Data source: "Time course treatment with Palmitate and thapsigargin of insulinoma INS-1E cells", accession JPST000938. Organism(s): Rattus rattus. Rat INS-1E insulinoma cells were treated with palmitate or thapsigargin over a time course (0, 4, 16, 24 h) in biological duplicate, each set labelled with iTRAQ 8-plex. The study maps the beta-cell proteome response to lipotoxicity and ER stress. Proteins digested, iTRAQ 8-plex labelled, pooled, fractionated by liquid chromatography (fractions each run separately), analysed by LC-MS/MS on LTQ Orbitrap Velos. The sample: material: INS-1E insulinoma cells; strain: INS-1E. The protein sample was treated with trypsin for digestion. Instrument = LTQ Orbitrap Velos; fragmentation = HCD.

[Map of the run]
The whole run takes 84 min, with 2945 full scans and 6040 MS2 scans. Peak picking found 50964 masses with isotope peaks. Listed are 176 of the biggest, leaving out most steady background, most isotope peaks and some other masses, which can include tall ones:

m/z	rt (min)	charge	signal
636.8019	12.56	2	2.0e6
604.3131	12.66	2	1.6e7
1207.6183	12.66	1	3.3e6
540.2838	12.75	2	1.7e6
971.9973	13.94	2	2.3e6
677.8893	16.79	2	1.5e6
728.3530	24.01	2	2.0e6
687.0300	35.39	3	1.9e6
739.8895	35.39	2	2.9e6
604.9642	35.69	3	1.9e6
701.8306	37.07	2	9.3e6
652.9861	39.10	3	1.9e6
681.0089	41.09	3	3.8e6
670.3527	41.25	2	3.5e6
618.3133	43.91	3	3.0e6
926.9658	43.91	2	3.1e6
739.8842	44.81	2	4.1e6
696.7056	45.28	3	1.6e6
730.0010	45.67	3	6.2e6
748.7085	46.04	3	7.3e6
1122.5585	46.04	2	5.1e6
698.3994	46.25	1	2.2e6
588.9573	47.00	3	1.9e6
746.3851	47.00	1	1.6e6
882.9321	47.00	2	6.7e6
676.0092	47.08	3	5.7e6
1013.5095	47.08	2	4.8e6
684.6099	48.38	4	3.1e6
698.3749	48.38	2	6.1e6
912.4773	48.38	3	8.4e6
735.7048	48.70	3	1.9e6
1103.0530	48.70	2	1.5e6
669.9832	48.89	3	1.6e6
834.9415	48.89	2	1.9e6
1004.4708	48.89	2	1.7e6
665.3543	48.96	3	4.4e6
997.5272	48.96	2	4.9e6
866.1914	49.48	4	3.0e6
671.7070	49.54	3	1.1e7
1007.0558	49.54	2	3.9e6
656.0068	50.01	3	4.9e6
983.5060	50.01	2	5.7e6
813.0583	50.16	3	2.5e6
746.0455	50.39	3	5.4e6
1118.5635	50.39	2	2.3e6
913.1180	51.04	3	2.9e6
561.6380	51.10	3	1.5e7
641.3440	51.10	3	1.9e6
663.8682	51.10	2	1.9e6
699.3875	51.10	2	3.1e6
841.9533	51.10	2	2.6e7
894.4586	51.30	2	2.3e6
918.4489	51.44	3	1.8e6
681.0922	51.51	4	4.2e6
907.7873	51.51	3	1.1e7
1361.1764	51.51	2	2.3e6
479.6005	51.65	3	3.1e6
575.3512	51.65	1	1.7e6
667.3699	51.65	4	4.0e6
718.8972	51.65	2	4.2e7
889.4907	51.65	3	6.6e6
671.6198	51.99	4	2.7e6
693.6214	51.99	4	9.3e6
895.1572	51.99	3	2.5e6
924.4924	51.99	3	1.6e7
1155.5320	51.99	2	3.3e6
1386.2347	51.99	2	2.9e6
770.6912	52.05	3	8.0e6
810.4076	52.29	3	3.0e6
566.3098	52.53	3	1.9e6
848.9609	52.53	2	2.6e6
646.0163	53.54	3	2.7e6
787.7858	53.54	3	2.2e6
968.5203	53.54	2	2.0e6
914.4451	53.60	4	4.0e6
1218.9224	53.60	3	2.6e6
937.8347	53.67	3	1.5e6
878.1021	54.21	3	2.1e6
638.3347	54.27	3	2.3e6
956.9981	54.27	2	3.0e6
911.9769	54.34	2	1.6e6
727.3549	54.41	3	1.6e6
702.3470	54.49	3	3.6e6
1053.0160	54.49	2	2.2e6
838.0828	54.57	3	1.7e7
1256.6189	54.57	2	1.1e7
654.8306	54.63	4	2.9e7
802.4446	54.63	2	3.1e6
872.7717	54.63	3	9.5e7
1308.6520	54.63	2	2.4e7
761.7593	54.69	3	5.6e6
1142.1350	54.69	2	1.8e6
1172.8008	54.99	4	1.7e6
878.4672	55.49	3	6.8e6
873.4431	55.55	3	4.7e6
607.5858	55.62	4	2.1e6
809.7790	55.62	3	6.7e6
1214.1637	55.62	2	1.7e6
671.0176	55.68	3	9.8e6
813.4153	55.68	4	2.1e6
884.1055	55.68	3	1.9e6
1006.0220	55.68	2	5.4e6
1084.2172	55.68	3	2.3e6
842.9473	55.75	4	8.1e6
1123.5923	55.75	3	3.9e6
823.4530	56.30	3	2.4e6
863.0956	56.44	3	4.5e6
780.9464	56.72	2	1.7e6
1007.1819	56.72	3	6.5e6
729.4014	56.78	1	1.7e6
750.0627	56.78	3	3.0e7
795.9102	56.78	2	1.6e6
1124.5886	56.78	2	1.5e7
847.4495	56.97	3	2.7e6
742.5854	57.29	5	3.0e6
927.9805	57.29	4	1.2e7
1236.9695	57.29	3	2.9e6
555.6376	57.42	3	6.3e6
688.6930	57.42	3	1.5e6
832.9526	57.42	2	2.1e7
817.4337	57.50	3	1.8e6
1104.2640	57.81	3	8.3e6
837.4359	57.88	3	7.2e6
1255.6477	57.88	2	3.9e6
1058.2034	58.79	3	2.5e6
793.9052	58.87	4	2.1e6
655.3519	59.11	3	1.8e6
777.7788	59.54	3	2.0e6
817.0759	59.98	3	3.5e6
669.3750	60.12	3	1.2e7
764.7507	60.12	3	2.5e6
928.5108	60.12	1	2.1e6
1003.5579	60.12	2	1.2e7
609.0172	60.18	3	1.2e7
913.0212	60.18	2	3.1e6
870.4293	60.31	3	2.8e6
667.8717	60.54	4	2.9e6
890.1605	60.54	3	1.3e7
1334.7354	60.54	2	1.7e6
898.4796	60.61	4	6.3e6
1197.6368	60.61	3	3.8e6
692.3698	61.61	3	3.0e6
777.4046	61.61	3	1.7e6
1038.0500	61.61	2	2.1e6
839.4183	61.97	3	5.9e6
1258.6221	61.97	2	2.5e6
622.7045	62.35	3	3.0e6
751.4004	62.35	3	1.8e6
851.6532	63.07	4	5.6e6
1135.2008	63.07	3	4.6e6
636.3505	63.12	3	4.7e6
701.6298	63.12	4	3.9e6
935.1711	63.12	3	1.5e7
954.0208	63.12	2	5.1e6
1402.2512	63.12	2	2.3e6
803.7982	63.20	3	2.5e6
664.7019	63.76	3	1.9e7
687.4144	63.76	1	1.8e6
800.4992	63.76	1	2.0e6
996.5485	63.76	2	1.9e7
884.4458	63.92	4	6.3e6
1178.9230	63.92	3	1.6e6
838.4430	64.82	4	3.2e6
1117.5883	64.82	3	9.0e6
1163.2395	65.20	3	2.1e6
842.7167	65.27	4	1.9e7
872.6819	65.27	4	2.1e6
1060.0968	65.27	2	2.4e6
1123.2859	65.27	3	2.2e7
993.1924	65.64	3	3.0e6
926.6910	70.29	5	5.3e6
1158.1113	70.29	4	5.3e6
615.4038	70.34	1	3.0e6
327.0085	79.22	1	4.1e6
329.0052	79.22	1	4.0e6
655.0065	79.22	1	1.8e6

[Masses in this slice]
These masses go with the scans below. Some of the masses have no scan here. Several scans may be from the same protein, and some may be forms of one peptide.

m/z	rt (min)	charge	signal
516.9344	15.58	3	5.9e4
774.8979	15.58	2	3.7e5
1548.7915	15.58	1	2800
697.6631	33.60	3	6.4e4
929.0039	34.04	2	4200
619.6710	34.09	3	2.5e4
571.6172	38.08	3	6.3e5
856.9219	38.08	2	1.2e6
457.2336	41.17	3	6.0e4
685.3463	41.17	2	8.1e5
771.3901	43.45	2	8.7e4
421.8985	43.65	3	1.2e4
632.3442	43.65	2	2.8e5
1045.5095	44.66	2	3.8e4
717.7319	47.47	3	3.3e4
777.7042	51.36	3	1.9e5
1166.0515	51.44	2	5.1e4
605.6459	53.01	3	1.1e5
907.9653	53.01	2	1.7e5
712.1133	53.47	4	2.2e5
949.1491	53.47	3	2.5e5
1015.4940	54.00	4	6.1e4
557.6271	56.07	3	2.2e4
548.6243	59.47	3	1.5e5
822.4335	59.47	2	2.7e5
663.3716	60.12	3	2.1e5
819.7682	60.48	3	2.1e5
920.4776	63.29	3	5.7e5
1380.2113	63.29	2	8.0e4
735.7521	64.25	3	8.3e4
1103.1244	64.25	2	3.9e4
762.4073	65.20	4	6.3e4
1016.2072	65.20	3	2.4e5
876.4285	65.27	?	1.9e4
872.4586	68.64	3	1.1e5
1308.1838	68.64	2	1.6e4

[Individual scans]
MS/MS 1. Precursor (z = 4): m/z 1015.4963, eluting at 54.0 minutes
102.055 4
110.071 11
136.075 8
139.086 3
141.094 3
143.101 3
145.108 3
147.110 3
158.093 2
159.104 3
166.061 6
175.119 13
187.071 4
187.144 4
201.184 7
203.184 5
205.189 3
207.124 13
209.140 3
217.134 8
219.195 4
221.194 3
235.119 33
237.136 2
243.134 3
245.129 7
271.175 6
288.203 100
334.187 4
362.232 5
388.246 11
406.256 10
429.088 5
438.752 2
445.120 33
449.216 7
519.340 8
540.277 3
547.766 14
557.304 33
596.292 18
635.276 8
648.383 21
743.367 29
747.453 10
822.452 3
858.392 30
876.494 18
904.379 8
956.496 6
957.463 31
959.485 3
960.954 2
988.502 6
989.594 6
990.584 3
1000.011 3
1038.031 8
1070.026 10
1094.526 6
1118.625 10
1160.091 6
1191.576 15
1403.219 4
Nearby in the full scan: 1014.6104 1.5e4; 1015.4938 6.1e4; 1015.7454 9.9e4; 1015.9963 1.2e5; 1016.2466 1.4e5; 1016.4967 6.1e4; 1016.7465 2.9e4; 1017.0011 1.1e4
ID: (+304.21)-TLEVEIEPGVRDGM(+15.99)EYPFIGEGEPHVDGEPGDLR
Match confidence: confident
Lower-ranked matches: none found
From: DnaJ homolog subfamily B member 11 (Dnajb11, Q6TUG0, Rattus norvegicus)
Annotated peaks:
288.203 y2
235.119 internal PH
557.304 y5
957.463 y9
858.392 y8
743.367 y7
648.383 b3
596.292 y11++
876.494 b5
1191.576 y11
547.766 y10++
175.119 y1
207.124 internal PH-CO
110.071 imm(H)
1118.625 b7
747.453 b4
1070.026 b16++
406.256 b1
217.134 internal PF-CO
635.276 internal PHVDGE
136.075 imm(Y)
519.340 b2
245.129 internal PF
449.216 internal PHVD
988.502 b15++
1094.526 y10
989.594 b6
271.175 y2-NH3
187.071 internal GE
102.055 imm(E)
334.187 internal PHV
243.134 internal LE
209.140 internal HV-CO
990.584 b6 13C
540.277 y5-NH3
158.093 y1-NH3
960.954 y18++
237.136 internal HV

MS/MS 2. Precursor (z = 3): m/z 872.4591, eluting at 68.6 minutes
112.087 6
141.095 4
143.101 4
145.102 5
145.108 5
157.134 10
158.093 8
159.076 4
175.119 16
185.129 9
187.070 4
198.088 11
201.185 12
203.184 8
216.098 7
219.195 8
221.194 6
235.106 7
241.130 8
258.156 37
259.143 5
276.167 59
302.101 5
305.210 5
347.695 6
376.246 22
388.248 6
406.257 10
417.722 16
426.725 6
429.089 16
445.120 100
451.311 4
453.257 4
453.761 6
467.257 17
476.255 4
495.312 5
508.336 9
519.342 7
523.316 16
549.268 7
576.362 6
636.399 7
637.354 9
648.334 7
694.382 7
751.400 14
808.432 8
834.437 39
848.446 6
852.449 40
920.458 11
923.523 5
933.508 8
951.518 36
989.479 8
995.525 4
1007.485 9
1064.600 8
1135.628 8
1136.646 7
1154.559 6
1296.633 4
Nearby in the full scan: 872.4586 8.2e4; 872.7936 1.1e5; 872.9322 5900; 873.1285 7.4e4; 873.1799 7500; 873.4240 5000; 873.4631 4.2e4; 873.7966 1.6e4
ID: (+304.21)-AFNGGTVLAIAGEDFSIVASDTR
Match confidence: confident
Lower-ranked matches: none found
From: Proteasome subunit beta type-1 (Psmb1, P18421, Rattus norvegicus)
Annotated peaks:
276.167 y2
852.449 b6
834.437 b6-H2O
258.156 y2-H2O
951.518 b7
376.246 b1
523.316 b2
175.119 y1
751.400 b5
198.088 internal GGT-H2O
157.134 internal LA-CO
185.129 internal LA
637.354 b3
1135.628 b9
933.508 b7-H2O
158.093 y1-NH3
1064.600 b8
216.098 internal GGT
235.106 internal FS
648.334 y6
549.268 y5
1136.646 b9 13C
694.382 b4
848.446 y8
112.087 imm(R-NH3)
495.312 a2
305.210 tag ion
923.523 a7
302.101 internal GED
259.143 y2-NH3
187.070 internal GE
159.076 internal GT
995.525 y9

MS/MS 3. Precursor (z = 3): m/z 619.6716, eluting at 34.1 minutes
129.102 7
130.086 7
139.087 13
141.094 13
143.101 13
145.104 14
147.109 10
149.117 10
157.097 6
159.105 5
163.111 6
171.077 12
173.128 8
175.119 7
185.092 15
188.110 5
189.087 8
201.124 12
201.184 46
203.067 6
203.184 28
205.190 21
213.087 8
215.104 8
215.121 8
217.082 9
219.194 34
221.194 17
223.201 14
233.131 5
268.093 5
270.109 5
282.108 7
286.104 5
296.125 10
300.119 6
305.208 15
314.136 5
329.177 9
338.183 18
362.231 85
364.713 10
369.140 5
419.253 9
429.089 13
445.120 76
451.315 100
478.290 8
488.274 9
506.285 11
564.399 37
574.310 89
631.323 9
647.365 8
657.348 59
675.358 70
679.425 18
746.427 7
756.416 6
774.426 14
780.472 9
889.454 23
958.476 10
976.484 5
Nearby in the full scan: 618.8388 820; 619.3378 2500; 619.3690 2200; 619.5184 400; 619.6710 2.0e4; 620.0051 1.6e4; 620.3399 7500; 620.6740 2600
ID: (+304.21)-GPDTVDSTTDIK(+304.21)
Match confidence: confident
Lower-ranked matches: none found
From: Lysosome-associated membrane glycoprotein 1 (Lamp1, P14562, Rattus norvegicus)
Annotated peaks:
451.315 y1
574.310 b3
362.231 b1
675.358 b4
657.348 b4-H2O
564.399 y2
889.454 b6
679.425 y3
305.208 tag ion
185.092 internal PD-CO
774.426 b5
171.077 internal ST-H2O
201.124 internal TV
958.476 b7-H2O
296.125 internal PDT-H2O
217.082 internal DT
780.472 y4
647.365 a4
213.087 internal PD
215.104 internal VD
189.087 internal ST
173.128 internal TV-CO
746.427 a5
756.416 b5-H2O
203.067 internal DS
314.136 internal PDT
976.484 b7

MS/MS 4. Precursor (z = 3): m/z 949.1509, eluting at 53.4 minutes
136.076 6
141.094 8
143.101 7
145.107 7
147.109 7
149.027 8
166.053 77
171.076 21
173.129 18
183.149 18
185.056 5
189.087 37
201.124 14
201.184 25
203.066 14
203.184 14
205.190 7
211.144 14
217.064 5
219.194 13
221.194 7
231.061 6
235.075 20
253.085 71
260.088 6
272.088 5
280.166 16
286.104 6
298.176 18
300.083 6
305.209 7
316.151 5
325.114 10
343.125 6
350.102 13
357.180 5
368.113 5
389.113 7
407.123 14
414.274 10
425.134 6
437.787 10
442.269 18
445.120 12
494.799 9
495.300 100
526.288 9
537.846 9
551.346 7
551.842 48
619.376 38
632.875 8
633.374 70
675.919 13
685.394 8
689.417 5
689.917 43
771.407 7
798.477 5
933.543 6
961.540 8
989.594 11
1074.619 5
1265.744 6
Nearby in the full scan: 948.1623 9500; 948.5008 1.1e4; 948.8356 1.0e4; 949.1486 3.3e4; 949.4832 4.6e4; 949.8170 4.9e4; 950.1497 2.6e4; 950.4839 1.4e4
ID: (+304.21)-HK(+304.21)DLYLPLSLDDSDSLGDSM(+15.99)
Match confidence: confident
Lower-ranked matches: none found
From: Neuronal migration protein doublecortin (Dcx, Q9ESI7, Rattus norvegicus)
Annotated peaks:
495.300 b3++
166.053 y1
253.085 y2
633.374 b5++
551.842 b4++
689.917 b6++
189.087 y2-CH4SO
235.075 y2-H2O
183.149 internal LP-CO
173.129 internal LS-CO
442.269 b1
298.176 internal PLS
280.166 internal PLS-H2O
211.144 internal LP
201.124 internal LS
203.066 internal DS
407.123 y4-H2O
350.102 y3-H2O
989.594 b3
414.274 a1
437.787 b2++
526.288 internal PLSLD
305.209 tag ion
1265.744 b5
260.088 internal GDS
425.134 y4
231.061 internal DD
136.076 imm(Y)
316.151 internal SLD
185.056 internal DS-H2O
368.113 y3

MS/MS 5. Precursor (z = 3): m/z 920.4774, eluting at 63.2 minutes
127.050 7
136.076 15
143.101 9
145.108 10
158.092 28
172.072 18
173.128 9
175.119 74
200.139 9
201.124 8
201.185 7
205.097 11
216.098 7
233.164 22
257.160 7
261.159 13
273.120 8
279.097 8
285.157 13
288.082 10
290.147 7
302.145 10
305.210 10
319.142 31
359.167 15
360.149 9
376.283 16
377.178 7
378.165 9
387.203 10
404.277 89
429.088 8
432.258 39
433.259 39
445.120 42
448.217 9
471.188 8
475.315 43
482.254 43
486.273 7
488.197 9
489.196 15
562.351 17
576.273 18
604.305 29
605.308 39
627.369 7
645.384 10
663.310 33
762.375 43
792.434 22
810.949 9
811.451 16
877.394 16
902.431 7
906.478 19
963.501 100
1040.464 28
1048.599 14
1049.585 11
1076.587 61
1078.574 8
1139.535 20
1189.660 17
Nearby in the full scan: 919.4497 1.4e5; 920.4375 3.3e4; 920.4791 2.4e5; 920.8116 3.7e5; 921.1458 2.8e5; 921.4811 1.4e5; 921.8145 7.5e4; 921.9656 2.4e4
ID: (+304.21)-VASTENGIIFGNIVYDVSGAASDR
Match confidence: confident
Lower-ranked matches: none found
From: Coatomer subunit beta (Copb1, P23514, Rattus norvegicus)
Annotated peaks:
963.501 b7
404.277 b1
175.119 y1
1076.587 b8
762.375 y8
475.315 b2
663.310 y7
319.142 internal FGN
1040.464 y10
158.092 y1-NH3
233.164 internal IF-CO
792.434 b5
1139.535 y11
906.478 b6
576.273 y6
172.072 internal NG
562.351 b3
1189.660 b9
376.283 a1
877.394 y9
359.167 y3-H2O
136.076 imm(Y)
1048.599 a8
285.157 internal NGI
261.159 internal IF
205.097 internal FG
1049.585 a8 13C
645.384 b4-H2O
305.210 tag ion
448.217 y4
378.165 internal VYD
360.149 y3-NH3
279.097 internal YD
273.120 y2-NH3
216.098 y4-NH3++
377.178 y3
290.147 y2

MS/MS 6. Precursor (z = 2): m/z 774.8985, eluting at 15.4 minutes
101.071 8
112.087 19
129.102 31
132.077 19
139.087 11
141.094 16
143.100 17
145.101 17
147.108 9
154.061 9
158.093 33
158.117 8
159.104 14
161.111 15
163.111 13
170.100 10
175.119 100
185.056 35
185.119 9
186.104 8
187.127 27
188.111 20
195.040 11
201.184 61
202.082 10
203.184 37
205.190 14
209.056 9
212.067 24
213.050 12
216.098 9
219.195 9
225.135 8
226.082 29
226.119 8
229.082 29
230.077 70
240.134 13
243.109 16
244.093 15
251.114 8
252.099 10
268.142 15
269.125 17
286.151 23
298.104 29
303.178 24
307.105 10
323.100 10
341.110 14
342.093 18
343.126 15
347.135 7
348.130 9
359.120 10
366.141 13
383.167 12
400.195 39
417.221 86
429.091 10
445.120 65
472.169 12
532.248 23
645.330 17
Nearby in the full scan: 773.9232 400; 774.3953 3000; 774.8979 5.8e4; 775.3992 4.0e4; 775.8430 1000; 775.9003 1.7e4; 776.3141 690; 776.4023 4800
ID: (+42.01)-ADNEK(+304.21)LDNQR
Match confidence: confident
Lower-ranked matches: none found
From: Karyopherin subunit alpha 4 (Kpna4, F7FQB8, Rattus norvegicus)
Annotated peaks:
175.119 y1
417.221 y3
400.195 y3-NH3
158.093 y1-NH3
229.082 b2
303.178 y2
532.248 y4
286.151 y2-NH3
112.087 imm(R-NH3)
645.330 y5
343.126 b3
341.110 internal DNE-H2O
472.169 b4
359.120 internal DNE
101.071 imm(Q)

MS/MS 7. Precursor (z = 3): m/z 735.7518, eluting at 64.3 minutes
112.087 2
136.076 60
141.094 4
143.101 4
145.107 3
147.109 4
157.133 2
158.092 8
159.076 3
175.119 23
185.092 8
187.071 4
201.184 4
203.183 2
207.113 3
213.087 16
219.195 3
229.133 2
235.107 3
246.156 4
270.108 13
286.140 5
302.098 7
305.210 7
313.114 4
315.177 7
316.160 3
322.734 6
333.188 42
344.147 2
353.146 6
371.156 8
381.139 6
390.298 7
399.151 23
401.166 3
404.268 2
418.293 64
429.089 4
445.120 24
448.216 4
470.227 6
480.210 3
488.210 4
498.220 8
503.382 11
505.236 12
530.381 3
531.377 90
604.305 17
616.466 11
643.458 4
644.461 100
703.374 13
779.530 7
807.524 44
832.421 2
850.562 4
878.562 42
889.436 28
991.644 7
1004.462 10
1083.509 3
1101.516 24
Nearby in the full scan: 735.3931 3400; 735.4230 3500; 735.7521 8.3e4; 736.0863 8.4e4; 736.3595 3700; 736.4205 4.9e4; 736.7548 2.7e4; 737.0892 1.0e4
ID: (+304.21)-LLIYAILPDGEVVGDSAR
Match confidence: confident
Lower-ranked matches: none found
From: Alpha-2-macroglobulin (A2M, Q7SIH1, Bos taurus), a common contaminant
Annotated peaks:
644.461 b3
531.377 b2
418.293 b1
136.076 imm(Y)
807.524 b4
878.562 b5
333.188 y3
889.436 y9
1101.516 y11
175.119 y1
399.151 internal PDGE
604.305 y6
213.087 internal PD
270.108 internal PDG
703.374 y7
505.236 y5
616.466 a3
503.382 a2
1004.462 y10
185.092 internal PD-CO
158.092 y1-NH3
498.220 internal PDGEV
302.098 internal DGE
315.177 y3-H2O
779.530 a4
305.210 tag ion
991.644 b6
390.298 a1
286.140 internal GEV
448.216 y4
246.156 y2
850.562 a5
187.071 internal GE
488.210 y5-NH3
1083.509 y11-H2O
235.107 internal YA
207.113 internal YA-CO
159.076 internal SA
401.166 internal DGEV
316.160 y3-NH3
229.133 y2-NH3
112.087 imm(R-NH3)
832.421 y8

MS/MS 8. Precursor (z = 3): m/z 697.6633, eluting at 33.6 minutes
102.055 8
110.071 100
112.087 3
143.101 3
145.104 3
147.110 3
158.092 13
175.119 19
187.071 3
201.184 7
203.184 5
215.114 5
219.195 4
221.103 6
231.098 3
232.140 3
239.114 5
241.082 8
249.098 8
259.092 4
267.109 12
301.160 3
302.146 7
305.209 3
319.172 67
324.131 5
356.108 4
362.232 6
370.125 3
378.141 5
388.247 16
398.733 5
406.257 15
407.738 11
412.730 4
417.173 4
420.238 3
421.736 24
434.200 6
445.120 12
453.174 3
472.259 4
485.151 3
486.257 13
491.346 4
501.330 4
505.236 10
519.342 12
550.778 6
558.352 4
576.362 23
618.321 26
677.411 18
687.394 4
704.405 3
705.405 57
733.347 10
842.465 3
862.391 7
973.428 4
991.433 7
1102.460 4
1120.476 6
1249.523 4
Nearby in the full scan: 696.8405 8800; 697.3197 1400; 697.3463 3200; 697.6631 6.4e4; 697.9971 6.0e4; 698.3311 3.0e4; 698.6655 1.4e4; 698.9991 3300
ID: (+304.21)-TLGEHEEEEDLADSGR
Match confidence: confident
Lower-ranked matches: none found
From: RNA binding motif protein 19 (Rbm19, A0ABK0LLW4, Rattus norvegicus)
Annotated peaks:
110.071 imm(H)
319.172 y3
705.405 b4
618.321 y6
421.736 b5++
576.362 b3
175.119 y1
677.411 a4
406.257 b1
486.257 b6++
158.092 y1-NH3
267.109 internal EH
519.342 b2
733.347 y7
505.236 y5
249.098 internal EH-H2O
241.082 internal EE-H2O
102.055 imm(E)
991.433 y9
862.391 y8
302.146 y3-NH3
434.200 y4
1120.476 y10
550.778 b7++
324.131 internal GEH
239.114 internal EH-CO
215.114 y2-NH3
412.730 b5-H2O++
501.330 b2-H2O
259.092 internal EE
1249.523 y11
417.173 y4-NH3
687.394 b4-H2O
973.428 y9-H2O
558.352 b3-H2O
1102.460 y10-H2O
491.346 a2
232.140 y2
305.209 tag ion
112.087 imm(R-NH3)
187.071 internal GE
231.098 internal EE-CO
842.465 b5
453.174 internal GEHE
301.160 y3-H2O

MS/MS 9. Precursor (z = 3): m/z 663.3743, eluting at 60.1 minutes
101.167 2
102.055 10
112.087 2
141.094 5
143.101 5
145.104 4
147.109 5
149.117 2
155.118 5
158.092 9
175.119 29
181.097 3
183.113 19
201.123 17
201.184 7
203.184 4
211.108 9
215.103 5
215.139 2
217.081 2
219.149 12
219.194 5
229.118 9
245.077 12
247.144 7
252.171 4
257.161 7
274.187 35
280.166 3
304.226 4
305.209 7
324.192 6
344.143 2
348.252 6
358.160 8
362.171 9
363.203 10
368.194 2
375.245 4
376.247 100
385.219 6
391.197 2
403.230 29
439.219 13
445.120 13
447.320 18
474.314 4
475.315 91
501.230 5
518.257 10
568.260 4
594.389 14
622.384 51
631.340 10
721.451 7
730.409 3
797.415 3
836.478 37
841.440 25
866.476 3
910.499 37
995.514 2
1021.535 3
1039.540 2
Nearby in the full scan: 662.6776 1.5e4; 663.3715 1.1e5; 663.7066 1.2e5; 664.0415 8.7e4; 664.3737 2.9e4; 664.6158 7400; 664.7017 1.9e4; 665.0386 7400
ID: (+304.21)-AVFVDLEPT(-18.01)VIDEVR
Match confidence: fairly confident
Lower-ranked matches: none found
From: Tubulin alpha-1A chain (Tuba1a, P68370, Rattus norvegicus) (or a close relative)
Annotated peaks:
376.247 b1
475.315 b2
622.384 b3
836.478 b5
910.499 y8
274.187 y2
403.230 y3
175.119 y1
183.113 internal T(-18.01)V
447.320 a2
201.123 internal DL-CO
594.389 a3
219.149 internal VF-CO
245.077 internal DE
631.340 y5
102.055 imm(E)
518.257 y4
158.092 y1-NH3
229.118 internal DL
362.171 internal FVD
358.160 internal DLE
247.144 internal VF
257.161 y2-NH3
305.209 tag ion
721.451 b4
348.252 a1
385.219 y3-H2O
155.118 internal T(-18.01)V-CO
215.103 internal VD
501.230 y4-NH3
280.166 internal PT(-18.01)V
730.409 y6
1021.535 y9-H2O
181.097 internal PT(-18.01)
344.143 internal DEV
112.087 imm(R-NH3)
1039.540 y9
217.081 internal DE-CO

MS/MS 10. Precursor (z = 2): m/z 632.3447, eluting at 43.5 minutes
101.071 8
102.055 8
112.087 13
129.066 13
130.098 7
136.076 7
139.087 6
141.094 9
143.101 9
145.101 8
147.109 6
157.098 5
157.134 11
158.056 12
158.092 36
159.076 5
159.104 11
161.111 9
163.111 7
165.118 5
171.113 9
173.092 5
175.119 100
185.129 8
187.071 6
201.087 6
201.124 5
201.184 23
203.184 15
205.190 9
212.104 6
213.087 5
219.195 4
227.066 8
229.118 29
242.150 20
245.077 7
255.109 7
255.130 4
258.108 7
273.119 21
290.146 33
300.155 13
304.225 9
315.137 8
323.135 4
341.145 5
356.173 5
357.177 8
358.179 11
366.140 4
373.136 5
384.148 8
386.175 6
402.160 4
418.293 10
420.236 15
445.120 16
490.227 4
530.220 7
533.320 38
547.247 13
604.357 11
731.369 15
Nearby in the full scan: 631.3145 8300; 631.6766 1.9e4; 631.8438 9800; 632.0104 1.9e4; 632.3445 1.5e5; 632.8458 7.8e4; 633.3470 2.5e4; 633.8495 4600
ID: (+304.21)-LDALGAEDR
Match confidence: confident
Lower-ranked matches: none found
From: ADP-sugar pyrophosphatase (Nudt5, Q6AY63, Rattus norvegicus)
Annotated peaks:
175.119 y1
533.320 b2
158.092 y1-NH3
290.146 y2
273.119 y2-NH3
242.150 internal ALG
731.369 y7
300.155 internal DAL
547.247 y5
112.087 imm(R-NH3)
604.357 b3
418.293 b1
102.055 imm(E)
357.177 internal DALG
530.220 y5-NH3
258.108 internal GAE
373.136 internal GAED
490.227 y4
402.160 y3-NH3

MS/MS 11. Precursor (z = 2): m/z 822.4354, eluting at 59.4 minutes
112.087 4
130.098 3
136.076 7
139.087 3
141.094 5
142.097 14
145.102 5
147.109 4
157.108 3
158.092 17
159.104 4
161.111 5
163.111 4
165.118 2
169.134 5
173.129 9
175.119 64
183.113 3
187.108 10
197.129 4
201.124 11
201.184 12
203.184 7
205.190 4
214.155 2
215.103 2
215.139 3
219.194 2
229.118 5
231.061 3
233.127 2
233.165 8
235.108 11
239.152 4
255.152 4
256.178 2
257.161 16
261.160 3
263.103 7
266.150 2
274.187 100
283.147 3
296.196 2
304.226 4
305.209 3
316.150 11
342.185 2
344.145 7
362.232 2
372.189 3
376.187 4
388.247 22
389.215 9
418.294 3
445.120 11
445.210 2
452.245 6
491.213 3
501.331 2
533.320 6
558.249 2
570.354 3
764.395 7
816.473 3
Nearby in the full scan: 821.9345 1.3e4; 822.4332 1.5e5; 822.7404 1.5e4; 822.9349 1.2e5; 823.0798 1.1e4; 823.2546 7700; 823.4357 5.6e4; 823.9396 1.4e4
ID: (+304.21)-M(+15.99)LSLDFLDDVR
Match confidence: confident
Lower-ranked matches: none found
From: Signal peptidase complex catalytic subunit SEC11A (Sec11a, P42667, Rattus norvegicus)
Annotated peaks:
274.187 y2
175.119 y1
158.092 y1-NH3
257.161 y2-NH3
316.150 internal SLD
235.108 internal DF-CO
201.124 internal LS
187.108 internal DV-CO
389.215 y3
173.129 internal LS-CO
233.165 internal FL-CO
263.103 internal DF
344.145 internal LDD
764.395 y6
452.245 b1
229.118 internal LD
112.087 imm(R-NH3)
376.187 internal LDF
816.473 b5-CH4SO
261.160 internal FL
305.209 tag ion
231.061 internal DD
157.108 y1-H2O
372.189 y3-NH3
491.213 internal DFLD
183.113 internal LS-H2O
501.331 b2-CH4SO
215.103 internal DV
256.178 y2-H2O

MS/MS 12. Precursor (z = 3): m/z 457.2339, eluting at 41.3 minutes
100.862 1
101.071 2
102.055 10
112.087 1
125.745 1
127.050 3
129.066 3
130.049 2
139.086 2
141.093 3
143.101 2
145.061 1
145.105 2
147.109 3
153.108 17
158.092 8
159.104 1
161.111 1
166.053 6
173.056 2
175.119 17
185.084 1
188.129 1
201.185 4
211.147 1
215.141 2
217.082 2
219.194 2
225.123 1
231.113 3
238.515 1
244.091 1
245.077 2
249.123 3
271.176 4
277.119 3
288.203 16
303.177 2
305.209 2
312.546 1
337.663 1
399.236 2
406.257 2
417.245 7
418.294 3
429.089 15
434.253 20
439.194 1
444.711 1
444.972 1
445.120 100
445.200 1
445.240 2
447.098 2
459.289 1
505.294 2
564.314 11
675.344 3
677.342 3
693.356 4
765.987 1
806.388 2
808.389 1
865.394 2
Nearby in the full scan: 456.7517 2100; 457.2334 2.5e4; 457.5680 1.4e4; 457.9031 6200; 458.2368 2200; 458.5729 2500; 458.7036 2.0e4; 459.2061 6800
ID: (+304.21)-EAGDEFELR
Match confidence: confident
Lower-ranked matches: none found
From: Bcl-2-like protein 1 (Bcl2l1, P53563, Rattus norvegicus)
Annotated peaks:
434.253 b1
175.119 y1
288.203 y2
564.314 y4
102.055 imm(E)
158.092 y1-NH3
417.245 y3
271.176 y2-NH3
693.356 y5
677.342 b4
675.344 y5-H2O
399.236 y3-H2O
806.388 b5
505.294 b2
865.394 y7
406.257 a1
305.209 tag ion
244.091 internal AGD
112.087 imm(R-NH3)
808.389 y6

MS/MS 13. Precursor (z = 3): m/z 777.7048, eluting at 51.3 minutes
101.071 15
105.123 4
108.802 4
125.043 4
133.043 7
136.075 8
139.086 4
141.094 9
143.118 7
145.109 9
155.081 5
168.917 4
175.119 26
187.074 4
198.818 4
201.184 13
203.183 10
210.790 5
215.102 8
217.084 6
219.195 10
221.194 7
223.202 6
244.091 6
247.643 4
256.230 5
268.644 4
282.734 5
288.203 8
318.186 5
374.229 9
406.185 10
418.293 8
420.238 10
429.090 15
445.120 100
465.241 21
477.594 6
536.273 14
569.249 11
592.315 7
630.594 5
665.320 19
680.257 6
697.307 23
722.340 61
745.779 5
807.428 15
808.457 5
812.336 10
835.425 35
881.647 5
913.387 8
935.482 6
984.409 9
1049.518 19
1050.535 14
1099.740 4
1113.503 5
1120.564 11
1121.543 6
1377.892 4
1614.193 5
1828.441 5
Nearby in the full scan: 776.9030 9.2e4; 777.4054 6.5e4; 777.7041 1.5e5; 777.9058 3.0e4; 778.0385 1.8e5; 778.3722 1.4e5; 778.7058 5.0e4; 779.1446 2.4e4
ID: (+304.21)-C(+57.02)AEGLVDAVQATDQYC(+57.02)AR
Match confidence: confident
Lower-ranked matches: none found
From: Conserved oligomeric Golgi complex subunit 1 (Cog1, A0A8I6AFV4, Rattus norvegicus)
Annotated peaks:
722.340 b4
835.425 b5
175.119 y1
697.307 y5
465.241 b1
1049.518 b7
665.320 b3
101.071 imm(Q)
807.428 a5
1050.535 b7 13C
536.273 b2
569.249 y4
1120.564 b8
406.185 y3
812.336 y6
984.409 y8
215.102 internal VD
136.075 imm(Y)
913.387 y7
133.043 imm(C(cam))
244.091 internal DQ
217.084 internal TD
187.074 internal EG

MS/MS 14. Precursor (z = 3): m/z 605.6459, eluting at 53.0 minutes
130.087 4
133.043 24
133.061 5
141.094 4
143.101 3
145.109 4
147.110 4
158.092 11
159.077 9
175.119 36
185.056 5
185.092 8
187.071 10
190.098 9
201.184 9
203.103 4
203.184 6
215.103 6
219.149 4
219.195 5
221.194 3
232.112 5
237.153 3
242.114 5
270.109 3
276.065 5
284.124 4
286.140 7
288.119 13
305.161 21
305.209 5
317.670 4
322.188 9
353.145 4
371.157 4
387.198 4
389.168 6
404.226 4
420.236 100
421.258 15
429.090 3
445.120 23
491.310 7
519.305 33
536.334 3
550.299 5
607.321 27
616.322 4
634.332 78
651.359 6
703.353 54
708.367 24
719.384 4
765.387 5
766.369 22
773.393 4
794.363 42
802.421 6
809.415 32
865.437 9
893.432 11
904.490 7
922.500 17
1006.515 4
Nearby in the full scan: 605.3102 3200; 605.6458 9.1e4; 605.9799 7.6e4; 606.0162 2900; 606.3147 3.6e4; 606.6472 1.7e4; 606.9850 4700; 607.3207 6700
ID: (+304.21)-DVDC(+57.02)VLTTGEVFR
Match confidence: confident
Lower-ranked matches: none found
From: Cytosolic iron-sulfur assembly component 3 (Ciao3, Q5BK18, Rattus norvegicus)
Annotated peaks:
420.236 b1
634.332 b3
794.363 b4
175.119 y1
519.305 b2
809.415 y7
607.321 y5
133.043 imm(C(cam))
708.367 y6
766.369 a4
305.161 y2-NH3
922.500 y8
421.258 y3
288.119 internal TGE
158.092 y1-NH3
893.432 b5
187.071 internal GE
159.077 internal TG
865.437 a5
322.188 y2
185.092 internal TT-H2O
286.140 internal GEV
491.310 a2
904.490 y8-H2O
389.168 internal TTGE
215.103 internal VD
550.299 y4
276.065 internal DC(+57.02)
305.209 tag ion
404.226 y3-NH3
203.103 internal TT
1006.515 b6
616.322 b3-H2O
270.109 internal TGE-H2O

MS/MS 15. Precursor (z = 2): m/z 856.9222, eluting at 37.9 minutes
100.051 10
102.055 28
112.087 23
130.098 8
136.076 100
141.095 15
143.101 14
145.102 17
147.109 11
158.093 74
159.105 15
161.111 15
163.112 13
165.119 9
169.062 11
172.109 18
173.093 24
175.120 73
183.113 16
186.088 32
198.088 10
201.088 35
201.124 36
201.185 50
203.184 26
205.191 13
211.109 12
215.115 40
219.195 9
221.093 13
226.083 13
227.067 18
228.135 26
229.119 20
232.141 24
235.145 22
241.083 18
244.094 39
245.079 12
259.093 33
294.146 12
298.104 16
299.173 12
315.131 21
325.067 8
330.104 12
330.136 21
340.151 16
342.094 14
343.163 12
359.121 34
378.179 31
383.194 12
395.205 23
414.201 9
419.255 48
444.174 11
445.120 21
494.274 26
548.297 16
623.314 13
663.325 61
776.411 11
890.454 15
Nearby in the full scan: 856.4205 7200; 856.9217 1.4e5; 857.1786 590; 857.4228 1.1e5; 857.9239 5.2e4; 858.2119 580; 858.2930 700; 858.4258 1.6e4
ID: (+304.21)-NEDLNAEEVYGR
Match confidence: confident
Lower-ranked matches: none found
From: Lanosterol 14-alpha demethylase (Cyp51a1, Q64654, Rattus norvegicus)
Annotated peaks:
136.076 imm(Y)
158.093 y1-NH3
175.120 y1
663.325 b3
419.255 b1
215.115 y2-NH3
378.179 y3-NH3
102.055 imm(E)
494.274 y4
232.141 y2
112.087 imm(R-NH3)
395.205 y3
315.131 internal NAE
548.297 b2
890.454 b5
623.314 y5
299.173 internal LNA
343.163 internal DLN
776.411 b4
444.174 internal NAEE
414.201 internal DLNA

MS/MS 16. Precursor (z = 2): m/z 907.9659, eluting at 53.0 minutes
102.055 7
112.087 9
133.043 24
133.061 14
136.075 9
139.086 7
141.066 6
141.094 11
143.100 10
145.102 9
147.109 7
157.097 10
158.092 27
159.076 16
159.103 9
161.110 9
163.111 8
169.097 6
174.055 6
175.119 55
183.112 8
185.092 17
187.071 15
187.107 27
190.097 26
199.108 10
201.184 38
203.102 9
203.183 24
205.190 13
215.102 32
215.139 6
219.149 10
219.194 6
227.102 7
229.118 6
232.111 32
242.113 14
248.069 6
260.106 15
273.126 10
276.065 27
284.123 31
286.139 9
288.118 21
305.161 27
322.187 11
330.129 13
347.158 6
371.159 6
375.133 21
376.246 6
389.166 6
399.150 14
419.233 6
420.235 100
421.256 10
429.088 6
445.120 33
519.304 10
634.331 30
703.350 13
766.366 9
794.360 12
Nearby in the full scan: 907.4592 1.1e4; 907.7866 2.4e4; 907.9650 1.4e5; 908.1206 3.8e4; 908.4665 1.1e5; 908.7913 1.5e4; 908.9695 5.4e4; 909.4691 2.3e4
The same neutral mass as scan 14, in a different charge state and at about the same time. Shared peaks include scan 14's b1, b2, b3, b4, y1, y2 and y3.
ID: (+304.21)-DVDC(+57.02)VLTTGEVFR
Match confidence: confident
Lower-ranked matches: none found
From: Cytosolic iron-sulfur assembly component 3 (Ciao3, Q5BK18, Rattus norvegicus)
Annotated peaks:
420.235 b1
175.119 y1
634.331 b3
158.092 y1-NH3
305.161 y2-NH3
133.043 imm(C(cam))
288.118 internal TGE
375.133 internal VDC(+57.02)
794.360 b4
322.187 y2
519.304 b2
421.256 y3
286.139 internal GEV
766.366 a4
112.087 imm(R-NH3)
102.055 imm(E)
389.166 internal TTGE

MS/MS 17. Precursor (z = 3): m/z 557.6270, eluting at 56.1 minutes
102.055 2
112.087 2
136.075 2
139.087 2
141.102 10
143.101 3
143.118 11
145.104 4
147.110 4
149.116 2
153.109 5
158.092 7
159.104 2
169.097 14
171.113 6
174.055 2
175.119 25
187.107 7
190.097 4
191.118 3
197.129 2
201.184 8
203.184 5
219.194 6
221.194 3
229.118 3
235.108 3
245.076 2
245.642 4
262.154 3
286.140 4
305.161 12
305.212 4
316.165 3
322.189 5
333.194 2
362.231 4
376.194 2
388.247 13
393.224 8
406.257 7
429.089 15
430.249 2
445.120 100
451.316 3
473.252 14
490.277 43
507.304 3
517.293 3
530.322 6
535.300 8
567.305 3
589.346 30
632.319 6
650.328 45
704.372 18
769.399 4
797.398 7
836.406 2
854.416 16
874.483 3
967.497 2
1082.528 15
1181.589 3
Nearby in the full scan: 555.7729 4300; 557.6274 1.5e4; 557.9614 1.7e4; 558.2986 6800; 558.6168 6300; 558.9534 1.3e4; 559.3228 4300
ID: (+304.21)-TEDFGLDVPAFR
Match confidence: confident
Lower-ranked matches: none found
From: Dual specificity testis-specific protein kinase 1 (Tesk1, Q63572, Rattus norvegicus)
Annotated peaks:
650.328 b3
490.277 y4
589.346 y5
175.119 y1
704.372 y6
854.416 b5
1082.528 b7
169.097 internal PA
473.252 y4-NH3
305.161 y2-NH3
143.118 internal GL-CO
141.102 internal PA-CO
393.224 y3
535.300 b2
406.257 b1
158.092 y1-NH3
797.398 b4
632.319 b3-H2O
171.113 internal GL
322.189 y2
286.140 internal GLD
305.212 tag ion
769.399 a4
245.642 y4++
316.165 internal PAF
1181.589 b8
229.118 internal LD
507.304 a2
874.483 y8
517.293 b2-H2O
836.406 b5-H2O
376.194 y3-NH3
102.055 imm(E)
967.497 b6
197.129 internal VP
112.087 imm(R-NH3)
245.076 internal ED

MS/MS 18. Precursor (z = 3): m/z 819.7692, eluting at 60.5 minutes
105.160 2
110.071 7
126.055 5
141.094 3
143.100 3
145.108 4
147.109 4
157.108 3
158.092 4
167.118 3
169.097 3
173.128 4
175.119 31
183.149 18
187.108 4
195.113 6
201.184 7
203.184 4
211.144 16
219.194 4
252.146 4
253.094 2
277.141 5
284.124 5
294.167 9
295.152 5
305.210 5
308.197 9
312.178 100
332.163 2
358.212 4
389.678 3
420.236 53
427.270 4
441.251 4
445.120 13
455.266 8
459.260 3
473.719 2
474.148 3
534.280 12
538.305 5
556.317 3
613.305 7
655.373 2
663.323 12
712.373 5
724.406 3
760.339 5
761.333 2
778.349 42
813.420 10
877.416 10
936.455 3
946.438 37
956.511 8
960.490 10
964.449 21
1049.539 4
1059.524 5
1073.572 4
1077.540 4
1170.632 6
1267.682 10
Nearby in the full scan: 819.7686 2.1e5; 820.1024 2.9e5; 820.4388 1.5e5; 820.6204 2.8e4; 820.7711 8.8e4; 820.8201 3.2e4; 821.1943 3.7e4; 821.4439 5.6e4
ID: (+304.21)-N(+0.98)NEDVSIIPPLFTVSVDHR
Match confidence: fairly confident
Lower-ranked matches: (+304.21)-NN(+0.98)EDVSIIPPLFTVSVDHR [doubtful]
Same sequence; the site is what is uncertain.
From: Translocon-associated protein subunit delta (Ssr4, Q07984, Rattus norvegicus)
Annotated peaks (top candidate):
312.178 y2
420.236 b1
778.349 b4
946.438 b6-H2O
175.119 y1
964.449 b6
183.149 internal IP-CO
211.144 internal IP
663.323 b3
534.280 b2
1267.682 y11
813.420 y7
877.416 b5
960.490 y8
308.197 internal IPP
294.167 y2-H2O
455.266 internal PPLF
110.071 imm(H)
613.305 y5
1170.632 y10
195.113 internal PP
760.339 b4-H2O
305.210 tag ion
295.152 y2-NH3
712.373 y6
1059.524 b7-H2O
187.108 internal VS
1077.540 b7
358.212 internal PLF
1073.572 y9
158.092 y1-NH3
1049.539 a7
556.317 internal PPLFT
169.097 internal VS-H2O
167.118 internal PP-CO
936.455 a6
459.260 internal PLFT
157.108 y1-H2O
253.094 internal DH
761.333 b4-NH3
655.373 internal PPLFTV

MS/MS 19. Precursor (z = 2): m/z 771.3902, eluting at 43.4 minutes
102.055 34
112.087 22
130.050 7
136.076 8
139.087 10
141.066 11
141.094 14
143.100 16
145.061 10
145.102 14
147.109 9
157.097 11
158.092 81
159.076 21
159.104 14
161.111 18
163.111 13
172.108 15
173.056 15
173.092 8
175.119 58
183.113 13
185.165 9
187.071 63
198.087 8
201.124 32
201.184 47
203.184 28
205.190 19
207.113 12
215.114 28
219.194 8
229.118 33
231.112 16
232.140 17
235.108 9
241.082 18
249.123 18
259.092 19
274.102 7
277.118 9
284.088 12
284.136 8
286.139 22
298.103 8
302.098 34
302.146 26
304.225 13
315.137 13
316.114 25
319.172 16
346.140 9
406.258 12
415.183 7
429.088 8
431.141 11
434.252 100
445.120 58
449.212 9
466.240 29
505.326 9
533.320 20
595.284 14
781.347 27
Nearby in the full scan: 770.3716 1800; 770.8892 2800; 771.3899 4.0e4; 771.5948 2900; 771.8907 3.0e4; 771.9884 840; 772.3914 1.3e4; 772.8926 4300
ID: (+304.21)-EVLDGEEFSGR
Match confidence: confident
Lower-ranked matches: none found
From: Cytochrome P450 (Cyp2c55, F1LM03, Rattus norvegicus)
Annotated peaks:
434.252 b1
158.092 y1-NH3
175.119 y1
102.055 imm(E)
302.098 internal DGE
466.240 y4
215.114 y2-NH3
781.347 y7
302.146 y3-NH3
316.114 internal GEE
112.087 imm(R-NH3)
286.139 internal LDG
533.320 b2
232.140 y2
319.172 y3
595.284 y5
406.258 a1
284.088 internal DGE-H2O
431.141 internal DGEE
449.212 y4-NH3
505.326 a2
298.103 internal GEE-H2O
415.183 internal LDGE

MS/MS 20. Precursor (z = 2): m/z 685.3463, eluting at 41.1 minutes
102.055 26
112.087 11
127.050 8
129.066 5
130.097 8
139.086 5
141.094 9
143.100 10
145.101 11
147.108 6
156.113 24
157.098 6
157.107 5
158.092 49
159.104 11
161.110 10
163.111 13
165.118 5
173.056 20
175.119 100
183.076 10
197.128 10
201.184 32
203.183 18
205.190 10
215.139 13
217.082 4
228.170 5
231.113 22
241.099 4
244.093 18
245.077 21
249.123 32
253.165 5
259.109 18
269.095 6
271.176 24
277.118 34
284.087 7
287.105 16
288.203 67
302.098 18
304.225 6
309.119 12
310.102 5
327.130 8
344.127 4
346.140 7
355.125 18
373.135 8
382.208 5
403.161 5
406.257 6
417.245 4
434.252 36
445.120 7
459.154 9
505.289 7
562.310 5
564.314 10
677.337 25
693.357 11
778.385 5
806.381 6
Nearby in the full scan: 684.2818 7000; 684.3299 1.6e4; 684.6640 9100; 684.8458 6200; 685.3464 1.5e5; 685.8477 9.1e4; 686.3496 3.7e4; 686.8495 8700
Same neutral mass as scan 12, in a different charge state and at about the same time. Recurring here: scan 12's b2, b4, b5, y1, y2, y3, y4 and y5.
ID: (+304.21)-EAGDEFELR
Match confidence: confident
Lower-ranked matches: none found
From: Bcl-2-like protein 1 (Bcl2l1, P53563, Rattus norvegicus)
Annotated peaks:
175.119 y1
288.203 y2
158.092 y1-NH3
434.252 b1
102.055 imm(E)
677.337 b4
271.176 y2-NH3
244.093 internal AGD
302.098 internal GDE
112.087 imm(R-NH3)
693.357 y5
564.314 y4
373.135 internal AGDE
284.087 internal GDE-H2O
505.289 b2
806.381 b5
406.257 a1
157.107 y1-H2O
562.310 b3
778.385 a5
417.245 y3

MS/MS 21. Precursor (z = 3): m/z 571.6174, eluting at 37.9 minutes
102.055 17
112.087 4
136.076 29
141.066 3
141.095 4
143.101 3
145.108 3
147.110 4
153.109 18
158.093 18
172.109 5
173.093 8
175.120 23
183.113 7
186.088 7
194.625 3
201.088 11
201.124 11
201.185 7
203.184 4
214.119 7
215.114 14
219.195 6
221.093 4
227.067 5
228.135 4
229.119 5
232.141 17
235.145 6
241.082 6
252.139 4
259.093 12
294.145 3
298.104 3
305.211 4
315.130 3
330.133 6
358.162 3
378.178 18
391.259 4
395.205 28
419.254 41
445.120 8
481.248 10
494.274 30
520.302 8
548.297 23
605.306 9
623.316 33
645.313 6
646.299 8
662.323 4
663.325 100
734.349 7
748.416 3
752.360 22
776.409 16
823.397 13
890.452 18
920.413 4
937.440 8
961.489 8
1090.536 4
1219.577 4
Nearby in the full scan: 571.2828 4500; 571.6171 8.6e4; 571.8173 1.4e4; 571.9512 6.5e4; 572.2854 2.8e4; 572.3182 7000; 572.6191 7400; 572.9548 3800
The same neutral mass as scan 15, at another charge and at about the same time. The peaks in common include that scan's b3, b4, b5, y1, y2, y3, y4 and y5.
ID: (+304.21)-NEDLNAEEVYGR
Match confidence: confident
Lower-ranked matches: none found
From: Lanosterol 14-alpha demethylase (Cyp51a1, Q64654, Rattus norvegicus)
Annotated peaks:
663.325 b3
419.254 b1
623.316 y5
494.274 y4
136.076 imm(Y)
395.205 y3
548.297 b2
175.120 y1
752.360 y6
378.178 y3-NH3
158.093 y1-NH3
890.452 b5
232.141 y2
102.055 imm(E)
776.409 b4
215.114 y2-NH3
823.397 y7
259.093 internal EE
201.124 internal DL-CO
201.088 internal AE
605.306 y5-H2O
937.440 y8
646.299 b3-NH3
173.093 internal AE-CO
520.302 a2
961.489 b6
734.349 y6-H2O
186.088 internal NA
330.133 internal AEE
645.313 b3-H2O
241.082 internal EE-H2O
229.119 internal DL
1219.577 b8
228.135 internal LN
221.093 internal YG
1090.536 b7
305.211 tag ion
112.087 imm(R-NH3)
920.413 y8-NH3
391.259 a1
315.130 internal NAE
748.416 a4
358.162 internal EDL

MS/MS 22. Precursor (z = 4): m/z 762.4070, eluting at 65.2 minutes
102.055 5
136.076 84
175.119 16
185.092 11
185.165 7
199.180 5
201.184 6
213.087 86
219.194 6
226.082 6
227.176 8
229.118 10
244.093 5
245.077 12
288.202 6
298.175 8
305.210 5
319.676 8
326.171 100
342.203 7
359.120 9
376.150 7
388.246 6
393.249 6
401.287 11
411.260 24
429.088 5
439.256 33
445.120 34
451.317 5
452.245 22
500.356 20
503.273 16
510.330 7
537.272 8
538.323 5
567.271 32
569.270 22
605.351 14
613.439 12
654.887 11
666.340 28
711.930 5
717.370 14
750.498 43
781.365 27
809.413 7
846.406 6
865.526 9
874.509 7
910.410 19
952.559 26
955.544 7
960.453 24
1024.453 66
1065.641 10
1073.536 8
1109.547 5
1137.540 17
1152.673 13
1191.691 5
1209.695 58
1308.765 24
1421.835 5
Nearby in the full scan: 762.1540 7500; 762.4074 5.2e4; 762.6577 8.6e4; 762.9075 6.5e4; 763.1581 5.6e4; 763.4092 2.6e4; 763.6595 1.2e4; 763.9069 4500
ID: (+304.21)-M(+15.99)DVDENLYPDLLVGSLSDHIVLLR
Match confidence: confident
Lower-ranked matches: none found
From: Integrin alpha 3 variant B (Itga3, I4DUB5, Rattus norvegicus)
Annotated peaks:
326.171 internal PDL
213.087 internal PD
136.076 imm(Y)
1024.453 b6
1209.695 y11
750.498 y6
439.256 internal PDLL
567.271 b2
666.340 b3
781.365 b4
952.559 y8
1308.765 y12
960.453 b6-CH4SO
452.245 b1
500.356 y4
910.410 b5
1137.540 b7
175.119 y1
503.273 b2-CH4SO
717.370 b4-CH4SO
605.351 y11++
1152.673 y10
245.077 internal DE
613.439 y5
401.287 y3
654.887 y12++
185.092 internal PD-CO
1065.641 y9
229.118 internal DL
865.526 y7
359.120 internal DEN
1073.536 b7-CH4SO
227.176 internal LL
342.203 internal DLL
955.544 y17++
376.150 internal YPD
288.202 y2
226.082 internal EN-H2O
846.406 b5-CH4SO
1191.691 y11-H2O
1109.547 a7
199.180 internal LL-CO
305.210 tag ion
538.323 internal PDLLV
102.055 imm(E)
1421.835 y13
244.093 internal EN

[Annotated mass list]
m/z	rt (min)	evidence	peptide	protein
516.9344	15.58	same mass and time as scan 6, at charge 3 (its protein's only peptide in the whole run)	(+42.01)-ADNEK(+304.21)LDNQR	Kpna4 (rests on one peptide)
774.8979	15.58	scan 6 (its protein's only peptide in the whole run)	(+42.01)-ADNEK(+304.21)LDNQR	Kpna4 (rests on one peptide)
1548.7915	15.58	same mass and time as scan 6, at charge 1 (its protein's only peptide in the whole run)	(+42.01)-ADNEK(+304.21)LDNQR	Kpna4 (rests on one peptide)
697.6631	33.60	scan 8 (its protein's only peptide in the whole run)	(+304.21)-TLGEHEEEEDLADSGR	Rbm19 (rests on one peptide)
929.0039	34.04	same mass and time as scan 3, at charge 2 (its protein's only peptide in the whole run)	(+304.21)-GPDTVDSTTDIK(+304.21)	Lamp1 (rests on one peptide)
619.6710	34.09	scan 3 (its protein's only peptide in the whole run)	(+304.21)-GPDTVDSTTDIK(+304.21)	Lamp1 (rests on one peptide)
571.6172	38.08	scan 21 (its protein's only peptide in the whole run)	(+304.21)-NEDLNAEEVYGR	Cyp51a1 (rests on one peptide)
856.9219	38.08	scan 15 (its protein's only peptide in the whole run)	(+304.21)-NEDLNAEEVYGR	Cyp51a1 (rests on one peptide)
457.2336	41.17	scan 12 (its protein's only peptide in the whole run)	(+304.21)-EAGDEFELR	Bcl2l1 (rests on one peptide)
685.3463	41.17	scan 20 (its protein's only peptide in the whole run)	(+304.21)-EAGDEFELR	Bcl2l1 (rests on one peptide)
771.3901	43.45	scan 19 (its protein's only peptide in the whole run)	(+304.21)-EVLDGEEFSGR	Cyp2c55 (rests on one peptide)
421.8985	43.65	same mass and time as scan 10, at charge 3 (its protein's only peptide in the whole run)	(+304.21)-LDALGAEDR	Nudt5 (rests on one peptide)
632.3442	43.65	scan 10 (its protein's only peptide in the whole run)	(+304.21)-LDALGAEDR	Nudt5 (rests on one peptide)
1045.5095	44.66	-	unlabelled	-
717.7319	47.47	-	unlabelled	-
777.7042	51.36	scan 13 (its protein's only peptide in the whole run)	(+304.21)-C(+57.02)AEGLVDAVQATDQYC(+57.02)AR	Cog1 (rests on one peptide)
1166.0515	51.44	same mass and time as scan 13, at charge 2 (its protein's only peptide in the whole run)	(+304.21)-C(+57.02)AEGLVDAVQATDQYC(+57.02)AR	Cog1 (rests on one peptide)
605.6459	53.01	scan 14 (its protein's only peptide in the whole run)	(+304.21)-DVDC(+57.02)VLTTGEVFR	Ciao3 (rests on one peptide)
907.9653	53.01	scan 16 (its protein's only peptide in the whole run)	(+304.21)-DVDC(+57.02)VLTTGEVFR	Ciao3 (rests on one peptide)
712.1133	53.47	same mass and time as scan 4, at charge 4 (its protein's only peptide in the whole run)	(+304.21)-HK(+304.21)DLYLPLSLDDSDSLGDSM(+15.99)	Dcx (rests on one peptide)
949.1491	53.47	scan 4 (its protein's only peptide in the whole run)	(+304.21)-HK(+304.21)DLYLPLSLDDSDSLGDSM(+15.99)	Dcx (rests on one peptide)
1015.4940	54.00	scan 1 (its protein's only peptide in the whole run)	(+304.21)-TLEVEIEPGVRDGM(+15.99)EYPFIGEGEPHVDGEPGDLR	Dnajb11 (rests on one peptide)
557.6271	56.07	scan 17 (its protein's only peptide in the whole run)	(+304.21)-TEDFGLDVPAFR	Tesk1 (rests on one peptide)
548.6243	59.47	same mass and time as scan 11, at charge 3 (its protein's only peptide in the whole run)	(+304.21)-M(+15.99)LSLDFLDDVR	Sec11a (rests on one peptide)
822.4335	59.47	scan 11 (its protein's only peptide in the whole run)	(+304.21)-M(+15.99)LSLDFLDDVR	Sec11a (rests on one peptide)
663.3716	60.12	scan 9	(+304.21)-AVFVDLEPT(-18.01)VIDEVR	Tuba1a (or a close relative)
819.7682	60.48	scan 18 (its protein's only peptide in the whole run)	(+304.21)-N(+0.98)NEDVSIIPPLFTVSVDHR (site uncertain)	Ssr4 (rests on one peptide)
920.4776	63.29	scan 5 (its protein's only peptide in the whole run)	(+304.21)-VASTENGIIFGNIVYDVSGAASDR	Copb1 (rests on one peptide)
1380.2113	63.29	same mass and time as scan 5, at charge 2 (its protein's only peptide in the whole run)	(+304.21)-VASTENGIIFGNIVYDVSGAASDR	Copb1 (rests on one peptide)
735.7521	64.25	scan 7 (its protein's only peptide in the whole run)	(+304.21)-LLIYAILPDGEVVGDSAR	A2M of Bos taurus, a contaminant (rests on one peptide)
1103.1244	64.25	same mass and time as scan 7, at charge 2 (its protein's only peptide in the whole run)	(+304.21)-LLIYAILPDGEVVGDSAR	A2M of Bos taurus, a contaminant (rests on one peptide)
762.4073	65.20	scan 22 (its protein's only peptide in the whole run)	(+304.21)-M(+15.99)DVDENLYPDLLVGSLSDHIVLLR	Itga3 (rests on one peptide)
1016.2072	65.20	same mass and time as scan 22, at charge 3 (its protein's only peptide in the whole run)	(+304.21)-M(+15.99)DVDENLYPDLLVGSLSDHIVLLR	Itga3 (rests on one peptide)
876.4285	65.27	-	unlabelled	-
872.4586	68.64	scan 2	(+304.21)-AFNGGTVLAIAGEDFSIVASDTR	Psmb1
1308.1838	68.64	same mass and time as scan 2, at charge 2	(+304.21)-AFNGGTVLAIAGEDFSIVASDTR	Psmb1